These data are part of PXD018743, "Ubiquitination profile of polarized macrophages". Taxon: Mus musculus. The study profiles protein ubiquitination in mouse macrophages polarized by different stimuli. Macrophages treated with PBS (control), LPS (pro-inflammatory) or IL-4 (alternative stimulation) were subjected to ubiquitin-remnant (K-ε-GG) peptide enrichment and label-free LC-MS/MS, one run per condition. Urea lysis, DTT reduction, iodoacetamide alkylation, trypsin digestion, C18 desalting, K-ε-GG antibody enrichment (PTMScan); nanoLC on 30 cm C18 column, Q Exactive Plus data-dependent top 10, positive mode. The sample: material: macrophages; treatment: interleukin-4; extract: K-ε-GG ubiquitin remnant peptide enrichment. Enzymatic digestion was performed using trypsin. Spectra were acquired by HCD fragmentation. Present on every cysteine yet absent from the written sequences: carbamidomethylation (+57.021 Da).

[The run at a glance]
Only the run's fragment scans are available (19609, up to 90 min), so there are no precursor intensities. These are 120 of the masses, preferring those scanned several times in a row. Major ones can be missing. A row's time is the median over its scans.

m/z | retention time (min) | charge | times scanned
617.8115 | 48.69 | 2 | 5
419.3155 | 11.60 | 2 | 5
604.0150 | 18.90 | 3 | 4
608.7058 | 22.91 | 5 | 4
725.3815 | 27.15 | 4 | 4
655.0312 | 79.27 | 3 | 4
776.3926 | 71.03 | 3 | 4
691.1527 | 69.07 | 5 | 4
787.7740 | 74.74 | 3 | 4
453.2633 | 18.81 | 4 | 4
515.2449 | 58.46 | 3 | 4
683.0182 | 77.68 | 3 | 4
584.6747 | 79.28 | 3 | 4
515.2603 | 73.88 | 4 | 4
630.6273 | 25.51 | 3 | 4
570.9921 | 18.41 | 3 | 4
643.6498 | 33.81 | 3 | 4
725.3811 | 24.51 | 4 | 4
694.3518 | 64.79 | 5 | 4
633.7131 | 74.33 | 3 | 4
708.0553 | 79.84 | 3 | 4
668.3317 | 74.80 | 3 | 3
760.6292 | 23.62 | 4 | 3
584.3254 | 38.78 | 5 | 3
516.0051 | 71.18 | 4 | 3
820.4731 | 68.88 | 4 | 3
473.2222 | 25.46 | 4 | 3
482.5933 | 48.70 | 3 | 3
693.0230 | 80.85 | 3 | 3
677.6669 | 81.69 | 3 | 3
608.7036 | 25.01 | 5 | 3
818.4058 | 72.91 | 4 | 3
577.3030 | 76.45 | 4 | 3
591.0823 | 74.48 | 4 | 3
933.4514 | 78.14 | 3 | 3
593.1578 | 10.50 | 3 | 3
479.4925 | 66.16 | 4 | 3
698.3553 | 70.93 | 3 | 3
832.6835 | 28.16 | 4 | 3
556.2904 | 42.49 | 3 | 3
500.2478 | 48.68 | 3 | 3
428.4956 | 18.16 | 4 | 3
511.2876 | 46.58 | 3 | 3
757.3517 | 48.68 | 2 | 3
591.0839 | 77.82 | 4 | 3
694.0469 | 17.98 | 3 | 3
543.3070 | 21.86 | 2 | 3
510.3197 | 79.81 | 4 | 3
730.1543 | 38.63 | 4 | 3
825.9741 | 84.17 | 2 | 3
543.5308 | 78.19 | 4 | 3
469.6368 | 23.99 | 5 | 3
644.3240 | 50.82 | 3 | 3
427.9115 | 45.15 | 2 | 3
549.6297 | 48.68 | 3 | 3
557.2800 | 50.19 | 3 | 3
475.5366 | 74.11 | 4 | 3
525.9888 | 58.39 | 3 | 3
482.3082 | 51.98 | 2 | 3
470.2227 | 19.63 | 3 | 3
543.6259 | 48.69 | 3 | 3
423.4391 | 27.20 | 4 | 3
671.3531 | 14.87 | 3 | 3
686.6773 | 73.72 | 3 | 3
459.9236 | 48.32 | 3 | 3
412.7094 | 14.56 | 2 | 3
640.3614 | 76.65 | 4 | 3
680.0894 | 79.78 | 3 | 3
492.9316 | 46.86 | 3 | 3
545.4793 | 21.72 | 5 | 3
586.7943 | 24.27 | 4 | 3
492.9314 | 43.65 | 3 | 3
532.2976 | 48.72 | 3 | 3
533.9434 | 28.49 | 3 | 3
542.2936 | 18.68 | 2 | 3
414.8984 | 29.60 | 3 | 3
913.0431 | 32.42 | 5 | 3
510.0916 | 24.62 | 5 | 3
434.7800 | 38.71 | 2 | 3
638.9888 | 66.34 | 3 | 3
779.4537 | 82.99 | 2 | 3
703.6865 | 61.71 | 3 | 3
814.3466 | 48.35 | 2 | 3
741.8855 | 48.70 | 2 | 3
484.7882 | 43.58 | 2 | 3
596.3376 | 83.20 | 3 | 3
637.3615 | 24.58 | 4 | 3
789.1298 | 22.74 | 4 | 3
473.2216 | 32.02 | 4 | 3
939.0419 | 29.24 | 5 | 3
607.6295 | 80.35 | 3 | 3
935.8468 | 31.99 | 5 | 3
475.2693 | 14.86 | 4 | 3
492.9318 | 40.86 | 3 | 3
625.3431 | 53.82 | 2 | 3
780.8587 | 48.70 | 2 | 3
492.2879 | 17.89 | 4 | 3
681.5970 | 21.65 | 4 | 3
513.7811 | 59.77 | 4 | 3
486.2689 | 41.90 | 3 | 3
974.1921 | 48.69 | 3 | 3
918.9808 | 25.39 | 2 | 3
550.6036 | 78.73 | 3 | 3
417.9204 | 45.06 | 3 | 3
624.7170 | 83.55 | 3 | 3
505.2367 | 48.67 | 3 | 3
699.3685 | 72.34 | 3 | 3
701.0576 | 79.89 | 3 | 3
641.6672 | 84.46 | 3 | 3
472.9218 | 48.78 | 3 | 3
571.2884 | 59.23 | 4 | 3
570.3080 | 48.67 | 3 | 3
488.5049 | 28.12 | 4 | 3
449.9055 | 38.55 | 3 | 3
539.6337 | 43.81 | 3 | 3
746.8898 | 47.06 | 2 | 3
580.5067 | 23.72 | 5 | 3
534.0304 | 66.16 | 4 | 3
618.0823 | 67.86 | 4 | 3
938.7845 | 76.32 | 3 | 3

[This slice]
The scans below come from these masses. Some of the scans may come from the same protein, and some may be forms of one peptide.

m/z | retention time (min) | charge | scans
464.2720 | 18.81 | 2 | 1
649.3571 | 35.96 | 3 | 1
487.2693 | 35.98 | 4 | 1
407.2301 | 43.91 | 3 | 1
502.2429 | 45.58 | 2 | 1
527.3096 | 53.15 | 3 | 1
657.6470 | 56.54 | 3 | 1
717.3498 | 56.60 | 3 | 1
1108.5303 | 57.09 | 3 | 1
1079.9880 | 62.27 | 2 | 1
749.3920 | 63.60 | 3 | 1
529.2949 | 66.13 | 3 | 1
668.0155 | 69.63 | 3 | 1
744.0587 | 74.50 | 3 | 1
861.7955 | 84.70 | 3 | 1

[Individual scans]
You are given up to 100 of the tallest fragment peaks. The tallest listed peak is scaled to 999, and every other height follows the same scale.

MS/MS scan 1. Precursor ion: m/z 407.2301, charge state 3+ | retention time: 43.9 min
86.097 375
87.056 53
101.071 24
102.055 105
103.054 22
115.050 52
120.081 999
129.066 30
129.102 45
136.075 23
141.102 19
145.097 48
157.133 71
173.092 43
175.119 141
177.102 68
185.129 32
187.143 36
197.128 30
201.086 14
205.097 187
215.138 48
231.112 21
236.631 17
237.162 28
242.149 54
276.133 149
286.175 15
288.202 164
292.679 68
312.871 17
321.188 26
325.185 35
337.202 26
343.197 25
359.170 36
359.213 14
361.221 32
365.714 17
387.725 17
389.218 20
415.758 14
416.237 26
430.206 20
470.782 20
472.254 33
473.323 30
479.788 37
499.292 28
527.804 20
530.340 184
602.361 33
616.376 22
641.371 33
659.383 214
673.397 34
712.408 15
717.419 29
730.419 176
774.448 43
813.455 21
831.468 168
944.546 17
Annotation: 175.119 -> y1 +R, 288.202 -> y2 +L, 530.340 -> y3 +K(gg), 659.383 -> y4 +E, 730.419 -> y5 +A, 365.714 -> y5++, 831.468 -> y6 +T, 416.237 -> y6++, 944.546 -> y7 +L, 205.097 -> b2 +FG, 276.133 -> b3 +A, 389.218 -> b4 +L, 641.371 -> y4-H2O, 321.188 -> y4-H2O++, 712.408 -> y5-H2O, 813.455 -> y6-H2O, 499.292 -> y8-H2O++, 527.804 -> y9-H2O++, 472.254 -> b5-H2O, 177.102 -> a2, 361.221 -> a4, 101.071 -> int. GA-CO, 129.066 -> int. GA, 145.097 -> int. TA-CO, 157.133 -> int. AL-CO, 173.092 -> int. TA, 185.129 -> int. AL, 187.143 -> int. LT-CO, 197.128 -> int. LT-H2O, 201.086 -> int. AE, 215.138 -> int. LT, 242.149 -> int. GAL, 286.175 -> int. ALT, 343.197 -> int. GALT, 86.097 -> imm L/I, 102.055 -> imm E, 120.081 -> imm F
Peptide: FGALTAEK(gg)LR - high
Protein: Acyl-protein thioesterase 2 (Lypla2, Q9WTL7)

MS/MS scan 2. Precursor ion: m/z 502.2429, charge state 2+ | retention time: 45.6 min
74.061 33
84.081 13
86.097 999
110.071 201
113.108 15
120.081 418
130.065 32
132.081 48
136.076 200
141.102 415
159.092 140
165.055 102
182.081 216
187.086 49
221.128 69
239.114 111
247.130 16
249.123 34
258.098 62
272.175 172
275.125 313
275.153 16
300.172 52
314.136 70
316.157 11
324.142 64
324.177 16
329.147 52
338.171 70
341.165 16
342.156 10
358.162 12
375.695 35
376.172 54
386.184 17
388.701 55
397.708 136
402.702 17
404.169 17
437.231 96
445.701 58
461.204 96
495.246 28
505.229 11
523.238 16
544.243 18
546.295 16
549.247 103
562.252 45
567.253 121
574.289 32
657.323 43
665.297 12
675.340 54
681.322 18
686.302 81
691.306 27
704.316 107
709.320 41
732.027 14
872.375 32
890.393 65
Annotation: no ion series assigned
Peptide: no confident match

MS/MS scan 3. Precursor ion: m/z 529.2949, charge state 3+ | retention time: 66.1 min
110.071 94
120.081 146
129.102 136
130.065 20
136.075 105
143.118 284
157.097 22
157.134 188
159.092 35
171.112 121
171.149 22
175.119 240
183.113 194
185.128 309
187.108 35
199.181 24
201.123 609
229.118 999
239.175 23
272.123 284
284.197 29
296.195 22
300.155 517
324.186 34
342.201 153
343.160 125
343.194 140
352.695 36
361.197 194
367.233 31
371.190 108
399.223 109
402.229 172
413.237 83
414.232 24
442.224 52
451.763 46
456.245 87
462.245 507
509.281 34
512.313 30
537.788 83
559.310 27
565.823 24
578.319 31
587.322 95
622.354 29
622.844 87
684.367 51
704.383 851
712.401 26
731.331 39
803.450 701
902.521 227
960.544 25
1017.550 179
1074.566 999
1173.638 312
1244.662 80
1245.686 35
Annotation: 175.119 -> y1 +R, 361.197 -> y2 +W, 462.245 -> y3 +T, 704.383 -> y4 +K(gg), 352.695 -> y4++, 803.450 -> y5 +V, 402.229 -> y5++, 902.521 -> y6 +V, 451.763 -> y6++, 1017.550 -> y7 +D, 509.281 -> y7++, 1074.566 -> y8 +G, 537.788 -> y8++, 1173.638 -> y9 +V, 587.322 -> y9++, 1244.662 -> y10 +A, 622.844 -> y10++, 229.118 -> b2 +ID, 342.201 -> b3 +L, 413.237 -> b4 +A, 578.319 -> y9-H2O++, 201.123 -> a2, 129.102 -> int. VG-CO, 143.118 -> int. AV-CO, 157.097 -> int. VG, 157.134 -> int. LA-CO, 171.112 -> int. AV, 185.128 -> int. LA, 272.123 -> int. VGD, 284.197 -> int. LAV, 300.155 -> int. DLA, 343.160 -> int. AVGD, 371.190 -> int. VGDV, 399.223 -> int. DLAV, 159.092 -> imm W
Peptide: IDLAVGDVVK(gg)TWR - high
Protein: Fermitin family homolog 3 (Fermt3, Q8K1B8)

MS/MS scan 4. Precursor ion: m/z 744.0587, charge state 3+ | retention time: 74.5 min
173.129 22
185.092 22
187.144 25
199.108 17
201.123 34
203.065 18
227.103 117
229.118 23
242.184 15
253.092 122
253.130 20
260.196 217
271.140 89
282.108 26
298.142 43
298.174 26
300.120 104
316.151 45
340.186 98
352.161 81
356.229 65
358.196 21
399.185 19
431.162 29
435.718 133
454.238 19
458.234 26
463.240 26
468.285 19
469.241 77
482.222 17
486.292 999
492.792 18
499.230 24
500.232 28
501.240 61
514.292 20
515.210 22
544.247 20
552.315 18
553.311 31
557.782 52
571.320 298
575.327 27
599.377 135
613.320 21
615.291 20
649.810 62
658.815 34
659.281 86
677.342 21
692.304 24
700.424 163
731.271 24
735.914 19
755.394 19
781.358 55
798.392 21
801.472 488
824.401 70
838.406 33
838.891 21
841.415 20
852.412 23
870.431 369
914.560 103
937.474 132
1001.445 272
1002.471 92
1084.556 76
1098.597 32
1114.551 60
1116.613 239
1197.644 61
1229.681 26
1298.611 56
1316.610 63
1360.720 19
Annotation: 260.196 -> y2 +LK, 486.292 -> y4 +PE, 599.377 -> y5 +I, 700.424 -> y6 +T, 801.472 -> y7 +T, 914.560 -> y8 +L, 1116.613 -> y10 +DS, 356.229 -> b2 +LK(gg), 571.320 -> b5 +GSA, 755.394 -> b7 +PS, 870.431 -> b8 +D, 435.718 -> b8++, 501.240 -> b9++ +M, 1114.551 -> b10 +L, 557.782 -> b10++, 615.291 -> b11++ +D, 1316.610 -> b12 +S, 658.815 -> b12++, 242.184 -> y2-H2O, 468.285 -> y4-H2O, 1098.597 -> y10-H2O, 553.311 -> b5-H2O, 852.412 -> b8-H2O, 1298.611 -> b12-H2O, 649.810 -> b12-H2O++, 173.129 -> int. SL-CO, 185.092 -> int. PS, 199.108 -> int. PE-CO, 201.123 -> int. SL, 203.065 -> int. SD, 227.103 -> int. PE, 229.118 -> int. LD, 282.108 -> int. PSD-H2O, 298.142 -> int. LDS-H2O, 300.120 -> int. PSD, 316.151 -> int. LDS, 340.186 -> int. IPE, 431.162 -> int. PSDM, 458.234 -> int. K(gg)GSA, 544.247 -> int. PSDML
Peptide: LK(gg)GSAPSDMLDSLTTIPELK - high
Protein: Fermitin family homolog 3 (Fermt3, Q8K1B8)

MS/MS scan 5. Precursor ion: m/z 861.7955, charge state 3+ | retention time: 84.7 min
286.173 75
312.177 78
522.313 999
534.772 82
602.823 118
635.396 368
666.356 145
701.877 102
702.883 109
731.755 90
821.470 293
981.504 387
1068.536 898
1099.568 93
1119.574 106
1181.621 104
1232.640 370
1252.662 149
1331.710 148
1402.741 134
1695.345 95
Annotation: 312.177 -> y2 +HR, 522.313 -> y4 +PL, 635.396 -> y5 +L, 821.470 -> y6 +W, 981.504 -> y7 +C, 1068.536 -> y8 +S, 534.772 -> y8++, 1181.621 -> y9 +L, 1252.662 -> y10 +A, 286.173 -> b3 +TAL, 1232.640 -> b12, 1331.710 -> b13 +V, 666.356 -> b13++, 1402.741 -> b14 +A, 701.877 -> b14++
Peptide: TALTCPHPLAGIVALSCWLPLHR - high
Protein: Acyl-protein thioesterase 2 (Lypla2, Q9WTL7)

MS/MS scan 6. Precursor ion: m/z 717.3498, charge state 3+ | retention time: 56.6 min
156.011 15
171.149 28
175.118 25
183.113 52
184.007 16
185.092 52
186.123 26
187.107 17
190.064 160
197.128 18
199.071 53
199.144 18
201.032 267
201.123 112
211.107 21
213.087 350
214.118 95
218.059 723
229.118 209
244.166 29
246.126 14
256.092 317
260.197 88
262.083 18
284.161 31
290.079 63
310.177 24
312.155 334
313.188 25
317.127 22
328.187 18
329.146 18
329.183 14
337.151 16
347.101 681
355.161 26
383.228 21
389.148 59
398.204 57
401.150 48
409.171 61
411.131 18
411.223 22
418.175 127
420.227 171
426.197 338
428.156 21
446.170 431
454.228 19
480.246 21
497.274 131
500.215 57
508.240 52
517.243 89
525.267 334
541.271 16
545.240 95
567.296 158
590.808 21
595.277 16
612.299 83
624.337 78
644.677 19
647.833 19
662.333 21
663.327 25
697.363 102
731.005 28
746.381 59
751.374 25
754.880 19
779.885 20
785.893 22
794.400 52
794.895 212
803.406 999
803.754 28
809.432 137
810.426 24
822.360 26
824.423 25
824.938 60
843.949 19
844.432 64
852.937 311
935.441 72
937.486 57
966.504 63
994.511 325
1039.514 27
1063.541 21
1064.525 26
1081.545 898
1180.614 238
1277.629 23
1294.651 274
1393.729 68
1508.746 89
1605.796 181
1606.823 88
Annotation: 260.197 -> y2 +IK, 420.227 -> y3 +C, 567.296 -> y4 +F, 809.432 -> y5 +K(gg), 937.486 -> y6 +Q, 994.511 -> y7 +G, 1081.545 -> y8 +S, 541.271 -> y8++, 1180.614 -> y9 +V, 590.808 -> y9++, 1294.651 -> y10 +N, 647.833 -> y10++, 1393.729 -> y11 +V, 697.363 -> y11++, 1508.746 -> y12 +D, 754.880 -> y12++, 1605.796 -> y13 +P, 803.406 -> y13++, 852.937 -> y14++ +V, 218.059 -> b2 +GC, 347.101 -> b3 +E, 446.170 -> b4 +V, 545.240 -> b5 +V, 1063.541 -> y8-H2O, 1064.525 -> y8-NH3, 1277.629 -> y10-NH3, 794.400 -> y13-H2O++, 794.895 -> y13-NH3++, 844.432 -> y14-NH3++, 428.156 -> b4-H2O, 190.064 -> a2, 418.175 -> a4, 517.243 -> a5, 171.149 -> int. VV-CO, 185.092 -> int. PD-CO, 186.123 -> int. VN-CO, 187.107 -> int. VS, 197.128 -> int. VP, 199.144 -> int. VV, 201.123 -> int. EV-CO, 211.107 -> int. EV-H2O, 213.087 -> int. PD, 214.118 -> int. VN, 229.118 -> int. EV, 262.083 -> int. CE-CO, 290.079 -> int. CE, 310.177 -> int. EVV-H2O, 312.155 -> int. VPD, 313.188 -> int. VNV, 328.187 -> int. EVV, 329.146 -> int. DVN, 389.148 -> int. CEV, 411.223 -> int. VVPD, 426.197 -> int. PDVN, 525.267 -> int. PDVNV, 612.299 -> int. PDVNVS, 663.327 -> int. K(gg)FCI
Peptide: GCEVVPDVNVSGQK(gg)FCIK - high
Protein: Fermitin family homolog 3 (Fermt3, Q8K1B8)

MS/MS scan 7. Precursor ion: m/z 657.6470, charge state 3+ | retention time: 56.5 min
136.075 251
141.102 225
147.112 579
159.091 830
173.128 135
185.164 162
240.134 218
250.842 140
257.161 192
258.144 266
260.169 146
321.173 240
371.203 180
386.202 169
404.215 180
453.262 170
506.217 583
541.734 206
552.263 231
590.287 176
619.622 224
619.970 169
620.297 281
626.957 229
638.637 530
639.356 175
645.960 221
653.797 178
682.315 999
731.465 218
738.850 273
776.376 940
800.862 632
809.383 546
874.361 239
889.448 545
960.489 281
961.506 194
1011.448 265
Annotation: 147.112 -> y1 +K, 404.215 -> y3 +EQ, 590.287 -> y4 +W, 776.376 -> y5 +W, 889.448 -> y6 +I, 960.489 -> y7 +A, 800.862 -> y12++, 371.203 -> b2 +K(gg)Q, 874.361 -> b6, 506.217 -> b7++ +H, 541.734 -> b8++ +A, 257.161 -> y2-H2O, 258.144 -> y2-NH3, 386.202 -> y3-H2O, 682.315 -> b10-H2O++, 159.091 -> imm W
Peptide: K(gg)QDWSDHAIWWEQK - fairly high
Protein: Fermitin family homolog 3 (Fermt3, Q8K1B8)

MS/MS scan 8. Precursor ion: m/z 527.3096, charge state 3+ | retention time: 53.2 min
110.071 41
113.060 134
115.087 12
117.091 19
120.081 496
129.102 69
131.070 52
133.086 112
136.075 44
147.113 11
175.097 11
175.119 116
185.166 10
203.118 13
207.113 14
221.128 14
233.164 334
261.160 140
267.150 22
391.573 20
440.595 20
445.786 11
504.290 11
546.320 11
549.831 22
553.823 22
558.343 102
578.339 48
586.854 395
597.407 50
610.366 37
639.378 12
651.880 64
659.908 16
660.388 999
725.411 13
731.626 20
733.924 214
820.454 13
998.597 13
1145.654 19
Annotation: 175.119 -> y1 +R, 597.407 -> y5, 445.786 -> y7++ +HR, 558.343 -> y9++ +PQ, 586.854 -> y10++ +G, 391.573 -> y10+++, 660.388 -> y11++ +F, 440.595 -> y11+++, 733.924 -> y12++ +F, 261.160 -> b2 +LF, 549.831 -> y9-NH3++, 578.339 -> y10-NH3++, 651.880 -> y11-NH3++, 725.411 -> y12-NH3++, 233.164 -> a2, 110.071 -> imm H, 120.081 -> imm F
Peptide: LFFGPQHRPVILR - fairly high
Protein: Fermitin family homolog 3 (Fermt3, Q8K1B8)

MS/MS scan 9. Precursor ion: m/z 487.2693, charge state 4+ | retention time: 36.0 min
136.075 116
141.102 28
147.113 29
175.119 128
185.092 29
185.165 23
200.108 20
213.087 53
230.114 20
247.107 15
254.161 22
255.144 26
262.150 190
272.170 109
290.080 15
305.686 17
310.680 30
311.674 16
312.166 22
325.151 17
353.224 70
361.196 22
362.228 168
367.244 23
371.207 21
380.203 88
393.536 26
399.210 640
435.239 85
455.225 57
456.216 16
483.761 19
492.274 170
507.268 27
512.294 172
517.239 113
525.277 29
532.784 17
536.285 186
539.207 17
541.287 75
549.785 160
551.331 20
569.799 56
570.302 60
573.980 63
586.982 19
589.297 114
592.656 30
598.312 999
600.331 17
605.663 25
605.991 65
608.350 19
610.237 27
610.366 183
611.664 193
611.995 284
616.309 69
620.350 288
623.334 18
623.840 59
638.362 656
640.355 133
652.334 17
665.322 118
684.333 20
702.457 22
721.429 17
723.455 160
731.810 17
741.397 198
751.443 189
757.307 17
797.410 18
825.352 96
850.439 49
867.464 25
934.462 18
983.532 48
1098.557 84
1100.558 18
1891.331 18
Annotation: 175.119 -> y1 +R, 262.150 -> y2 +S, 399.210 -> y3 +H, 200.108 -> y3++, 512.294 -> y4 +L, 640.355 -> y5 +Q, 741.397 -> y6 +T, 371.207 -> y6++, 983.532 -> y7 +K(gg), 492.274 -> y7++, 1098.557 -> y8 +D, 549.785 -> y8++, 598.312 -> y9++ +P, 611.664 -> y15+++, 367.244 -> b3 +LPR, 551.331 -> b5 +PS, 638.362 -> b6 +S, 751.443 -> b7 +L, 311.674 -> y5-H2O++, 312.166 -> y5-NH3++, 483.761 -> y7-NH3++, 620.350 -> b6-H2O, 310.680 -> b6-H2O++, 610.366 -> a6, 723.455 -> a7, 185.092 -> int. PS, 213.087 -> int. PD, 230.114 -> int. TQ, 254.161 -> int. PR, 455.225 -> int. PDK(gg), 525.277 -> int. PRPSS, 684.333 -> int. PDK(gg)TQ, 797.410 -> int. PDK(gg)TQL, 611.995 -> y15+++ iso1
Peptide: LPRPSSLPDK(gg)TQLHSR - high
Protein: Fermitin family homolog 3 (Fermt3, Q8K1B8)

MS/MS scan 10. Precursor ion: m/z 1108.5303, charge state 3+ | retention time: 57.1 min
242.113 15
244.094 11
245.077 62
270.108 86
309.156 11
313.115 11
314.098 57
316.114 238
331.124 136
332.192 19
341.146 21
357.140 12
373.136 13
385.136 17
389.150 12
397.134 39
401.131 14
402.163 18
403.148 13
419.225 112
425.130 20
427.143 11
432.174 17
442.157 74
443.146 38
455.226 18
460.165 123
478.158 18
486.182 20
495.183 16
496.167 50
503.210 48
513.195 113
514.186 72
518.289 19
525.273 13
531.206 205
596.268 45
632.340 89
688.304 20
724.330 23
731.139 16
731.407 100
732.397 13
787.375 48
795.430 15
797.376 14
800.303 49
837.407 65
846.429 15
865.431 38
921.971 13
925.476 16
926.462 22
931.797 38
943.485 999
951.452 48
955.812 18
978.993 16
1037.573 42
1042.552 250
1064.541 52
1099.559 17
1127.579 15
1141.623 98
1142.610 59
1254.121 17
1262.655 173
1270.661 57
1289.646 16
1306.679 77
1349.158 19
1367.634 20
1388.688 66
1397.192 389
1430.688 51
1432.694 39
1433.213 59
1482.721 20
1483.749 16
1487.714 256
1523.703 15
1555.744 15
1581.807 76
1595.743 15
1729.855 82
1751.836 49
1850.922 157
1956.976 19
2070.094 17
Annotation: 332.192 -> y3 +GQK, 419.225 -> y4 +S, 518.289 -> y5 +V, 632.340 -> y6 +N, 731.407 -> y7 +V, 846.429 -> y8 +D, 943.485 -> y9 +P, 1042.552 -> y10 +V, 1141.623 -> y11 +V, 1270.661 -> y12 +E, 1430.688 -> y13 +C, 1487.714 -> y14 +G, 1729.855 -> y15 +K(gg), 865.431 -> y15++, 921.971 -> y16++ +L, 1956.976 -> y17 +N, 978.993 -> y17++, 1099.559 -> y19++ +QL, 1262.655 -> y22++ +PTQ, 1397.192 -> y25++ +PGD, 1432.694 -> y26++ +A, 331.124 -> b3 +SQD, 460.165 -> b4 +E, 531.206 -> b5 +A, 800.303 -> b8 +PGD, 925.476 -> y9-H2O, 926.462 -> y9-NH3, 1254.121 -> y22-NH3++, 1388.688 -> y25-NH3++, 313.115 -> b3-H2O, 314.098 -> b3-NH3, 442.157 -> b4-H2O, 443.146 -> b4-NH3, 513.195 -> b5-H2O, 432.174 -> a4, 503.210 -> a5, 244.094 -> int. QD, 245.077 -> int. DE, 270.108 -> int. PGD, 316.114 -> int. DEA, 341.146 -> int. APGD, 373.136 -> int. QDE, 389.150 -> int. CEV, 455.226 -> int. PTQQ, 596.268 -> int. PGDPTQ
Peptide: SQDEAPGDPTQQLNLK(gg)GCEVVPDVNVSGQK - high
Protein: Fermitin family homolog 3 (Fermt3, Q8K1B8)

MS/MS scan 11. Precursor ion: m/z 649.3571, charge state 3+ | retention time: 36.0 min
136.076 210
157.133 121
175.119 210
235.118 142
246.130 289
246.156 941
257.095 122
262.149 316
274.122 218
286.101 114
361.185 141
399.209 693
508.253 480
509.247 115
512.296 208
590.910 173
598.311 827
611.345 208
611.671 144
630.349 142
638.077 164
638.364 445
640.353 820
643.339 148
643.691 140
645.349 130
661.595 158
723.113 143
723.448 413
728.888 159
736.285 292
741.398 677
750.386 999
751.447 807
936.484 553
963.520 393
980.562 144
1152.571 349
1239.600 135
The same neutral mass as scan 9, in a different charge state and at about the same time. The peaks in common include scan 9's b7, y1, y2, y3, y4, y5, y6 and y9++.
Annotation: 175.119 -> y1 +R, 262.149 -> y2 +S, 399.209 -> y3 +H, 512.296 -> y4 +L, 640.353 -> y5 +Q, 741.398 -> y6 +T, 598.311 -> y9++ +PDK(gg), 638.364 -> b6, 751.447 -> b7 +L, 963.520 -> b9 +PD, 645.349 -> b11-NH3++, 723.448 -> a7, 643.691 -> p-NH3+++
Peptide: LPRPSSLPDK(gg)TQLHSR - high
Protein: Fermitin family homolog 3 (Fermt3, Q8K1B8)

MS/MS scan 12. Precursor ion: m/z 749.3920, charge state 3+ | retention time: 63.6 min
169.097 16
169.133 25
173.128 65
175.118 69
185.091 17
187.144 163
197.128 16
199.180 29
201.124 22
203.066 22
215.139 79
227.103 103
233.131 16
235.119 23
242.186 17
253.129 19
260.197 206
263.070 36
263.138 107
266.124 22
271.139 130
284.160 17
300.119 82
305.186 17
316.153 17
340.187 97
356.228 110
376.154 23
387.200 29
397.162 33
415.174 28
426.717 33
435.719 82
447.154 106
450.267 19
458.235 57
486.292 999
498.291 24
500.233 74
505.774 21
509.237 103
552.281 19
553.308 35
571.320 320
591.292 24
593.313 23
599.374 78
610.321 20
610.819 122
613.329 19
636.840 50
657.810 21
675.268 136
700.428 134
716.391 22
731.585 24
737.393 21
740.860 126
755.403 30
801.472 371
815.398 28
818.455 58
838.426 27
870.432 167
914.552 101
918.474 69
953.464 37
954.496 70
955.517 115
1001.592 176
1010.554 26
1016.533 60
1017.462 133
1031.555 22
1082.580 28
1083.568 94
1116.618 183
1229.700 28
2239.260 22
Relative to scan 4, this peptide measures about 16.00 Da heavier. Shared peaks include that scan's b8++, y2, y4, y5, y6, y7, y8 and y10. Shifted by that mass, divided by the ion's charge: that scan's b9++ to 509.237.
Annotation: 260.197 -> y2 +LK, 486.292 -> y4 +PE, 599.374 -> y5 +I, 700.428 -> y6 +T, 801.472 -> y7 +T, 914.552 -> y8 +L, 1001.592 -> y9 +S, 1116.618 -> y10 +D, 1229.700 -> y11 +L, 838.426 -> y15++, 356.228 -> b2 +LK(gg), 571.320 -> b5 +GSA, 755.403 -> b7 +PS, 870.432 -> b8 +D, 435.719 -> b8++, 1017.462 -> b9 +M(ox), 509.237 -> b9++, 242.186 -> y2-H2O, 553.308 -> b5-H2O, 737.393 -> b7-H2O, 426.717 -> b8-H2O++, 953.464 -> b9-CH4SO, 500.233 -> b9-H2O++, 815.398 -> b15-H2O++, 169.097 -> int. AP, 173.128 -> int. SL-CO, 185.091 -> int. PS, 187.144 -> int. LT-CO, 197.128 -> int. LT-H2O, 201.124 -> int. SL, 203.066 -> int. SD, 215.139 -> int. LT, 227.103 -> int. PE, 263.070 -> int. DM(ox), 300.119 -> int. PSD, 340.187 -> int. IPE, 376.154 -> int. DM(ox)L, 387.200 -> int. K(gg)GS, 447.154 -> int. PSDM(ox), 458.235 -> int. K(gg)GSA, 675.268 -> int. PSDM(ox)LD
Peptide: LK(gg)GSAPSDM(ox)LDSLTTIPELK - high
Protein: Fermitin family homolog 3 (Fermt3, Q8K1B8)

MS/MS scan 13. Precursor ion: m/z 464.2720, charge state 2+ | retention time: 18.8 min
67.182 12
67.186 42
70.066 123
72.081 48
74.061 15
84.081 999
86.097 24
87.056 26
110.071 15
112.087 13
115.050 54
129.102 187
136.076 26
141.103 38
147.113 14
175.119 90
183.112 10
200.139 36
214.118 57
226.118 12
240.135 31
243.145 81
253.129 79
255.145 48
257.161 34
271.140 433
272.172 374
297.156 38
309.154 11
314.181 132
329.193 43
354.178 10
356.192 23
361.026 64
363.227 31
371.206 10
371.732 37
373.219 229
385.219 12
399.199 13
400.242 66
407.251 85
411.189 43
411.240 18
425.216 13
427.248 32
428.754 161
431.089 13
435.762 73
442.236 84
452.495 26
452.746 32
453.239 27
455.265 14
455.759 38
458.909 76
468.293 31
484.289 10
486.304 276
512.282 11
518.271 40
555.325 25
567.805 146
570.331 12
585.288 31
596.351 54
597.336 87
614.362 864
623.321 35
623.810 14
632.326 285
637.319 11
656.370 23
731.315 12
Annotation: 175.119 -> y1 +R, 272.172 -> y2 +P, 373.219 -> y3 +T, 486.304 -> y4 +L, 614.362 -> y5 +Q, 428.754 -> y6++ +K(gg), 314.181 -> b2 +AK(gg), 555.325 -> b4 +QL, 656.370 -> b5 +T, 255.145 -> y2-NH3, 356.192 -> y3-NH3, 468.293 -> y4-H2O, 596.351 -> y5-H2O, 597.336 -> y5-NH3, 297.156 -> b2-NH3, 425.216 -> b3-NH3, 455.265 -> p-H2O++, 455.759 -> p-NH3++, 371.206 -> int. K(gg)Q, 484.289 -> int. K(gg)QL, 70.066 -> imm P, 74.061 -> imm T, 86.097 -> imm L/I, 112.087 -> imm R-NH3
Peptide: AK(gg)QLTPR - high
Protein: Fermitin family homolog 3 (Fermt3, Q8K1B8)

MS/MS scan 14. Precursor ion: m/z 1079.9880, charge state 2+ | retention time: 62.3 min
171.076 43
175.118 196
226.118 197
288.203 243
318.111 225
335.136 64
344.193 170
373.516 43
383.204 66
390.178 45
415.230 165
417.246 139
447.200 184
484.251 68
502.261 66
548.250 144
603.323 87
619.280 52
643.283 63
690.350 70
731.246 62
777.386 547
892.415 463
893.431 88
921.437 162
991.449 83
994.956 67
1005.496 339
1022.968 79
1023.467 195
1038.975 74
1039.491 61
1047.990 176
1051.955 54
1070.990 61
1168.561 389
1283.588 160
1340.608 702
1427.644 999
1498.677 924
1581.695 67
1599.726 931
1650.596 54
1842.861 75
Annotation: 175.118 -> y1 +R, 288.203 -> y2 +L, 417.246 -> y3 +E, 603.323 -> y4 +W, 690.350 -> y5 +S, 777.386 -> y6 +S, 892.415 -> y7 +D, 1005.496 -> y8 +I, 1168.561 -> y9 +Y, 1283.588 -> y10 +D, 1340.608 -> y11 +G, 1427.644 -> y12 +S, 1498.677 -> y13 +A, 1599.726 -> y14 +T, 921.437 -> y15++ +K(gg), 994.956 -> y16++ +M(ox), 1023.467 -> y17++ +G, 171.076 -> b2 +(ac)-AG, 318.111 -> b3 +M(ox), 643.283 -> b5-H2O, 1047.990 -> p-CH4SO++, 1070.990 -> p-H2O++, 344.193 -> int. K(gg)T, 390.178 -> int. M(ox)K(gg), 415.230 -> int. K(gg)TA, 447.200 -> int. GM(ox)K(gg), 502.261 -> int. K(gg)TAS, 548.250 -> int. GM(ox)K(gg)T
Peptide: (ac)-AGM(ox)K(gg)TASGDYIDSSWELR - high
Protein: Fermitin family homolog 3 (Fermt3, Q8K1B8)

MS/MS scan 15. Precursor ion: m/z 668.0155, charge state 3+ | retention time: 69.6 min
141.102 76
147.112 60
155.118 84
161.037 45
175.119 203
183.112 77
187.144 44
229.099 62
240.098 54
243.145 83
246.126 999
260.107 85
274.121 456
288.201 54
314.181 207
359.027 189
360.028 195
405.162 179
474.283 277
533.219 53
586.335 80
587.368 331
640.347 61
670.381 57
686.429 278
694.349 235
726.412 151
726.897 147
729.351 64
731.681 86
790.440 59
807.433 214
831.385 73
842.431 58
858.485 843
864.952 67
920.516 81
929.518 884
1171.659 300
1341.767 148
Annotation: 175.119 -> y1 +R, 288.201 -> y2 +L, 474.283 -> y3 +W, 587.368 -> y4 +L, 686.429 -> y5 +V, 858.485 -> y7 +GD, 929.518 -> y8 +A, 1171.659 -> y9 +K(gg), 586.335 -> y9++, 1341.767 -> y11 +GI, 864.952 -> y14++ +MQQ, 274.121 -> b2 +CL, 405.162 -> b3 +M, 533.219 -> b4 +Q, 831.385 -> b7 +QGI, 726.412 -> y12-H2O++, 726.897 -> y12-NH3++, 790.440 -> y13-H2O++, 246.126 -> a2, 260.107 -> int. MQ, 314.181 -> int. K(gg)A
Peptide: CLMQQGIK(gg)AGDVLWLR - high
Protein: Fermitin family homolog 3 (Fermt3, Q8K1B8)

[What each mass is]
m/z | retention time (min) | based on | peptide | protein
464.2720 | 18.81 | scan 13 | AK(gg)QLTPR | Fermt3
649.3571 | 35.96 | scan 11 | LPRPSSLPDK(gg)TQLHSR | Fermt3
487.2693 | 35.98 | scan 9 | LPRPSSLPDK(gg)TQLHSR | Fermt3
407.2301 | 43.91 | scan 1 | FGALTAEK(gg)LR | Lypla2
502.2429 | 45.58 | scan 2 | no label | -
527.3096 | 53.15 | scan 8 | LFFGPQHRPVILR | Fermt3
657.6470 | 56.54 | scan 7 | K(gg)QDWSDHAIWWEQK | Fermt3
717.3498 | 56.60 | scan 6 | GCEVVPDVNVSGQK(gg)FCIK | Fermt3
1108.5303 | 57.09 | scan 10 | SQDEAPGDPTQQLNLK(gg)GCEVVPDVNVSGQK | Fermt3
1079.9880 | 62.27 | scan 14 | (ac)-AGM(ox)K(gg)TASGDYIDSSWELR | Fermt3
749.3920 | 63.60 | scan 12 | LK(gg)GSAPSDM(ox)LDSLTTIPELK | Fermt3
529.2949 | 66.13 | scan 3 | IDLAVGDVVK(gg)TWR | Fermt3
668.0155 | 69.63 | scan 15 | CLMQQGIK(gg)AGDVLWLR | Fermt3
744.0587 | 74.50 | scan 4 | LK(gg)GSAPSDMLDSLTTIPELK | Fermt3
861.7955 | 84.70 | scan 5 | TALTCPHPLAGIVALSCWLPLHR | Lypla2

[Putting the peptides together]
- Scans 1 and 5: 2 peptides of Acyl-protein thioesterase 2 (Lypla2, Q9WTL7). These scans cover residues 131-153 and 183-192 of its 231 residues.
- Scans 3, 4, 6, 7, 8, 9, 10, 11, 12, 13, 14 and 15: 10 peptides of Fermitin family homolog 3 (Fermt3, Q8K1B8). These scans cover residues 2-19, 56-69, 91-103, 213-228, 235-250, 334-353, 386-419, 515-521 and 579-591 of its 665 residues.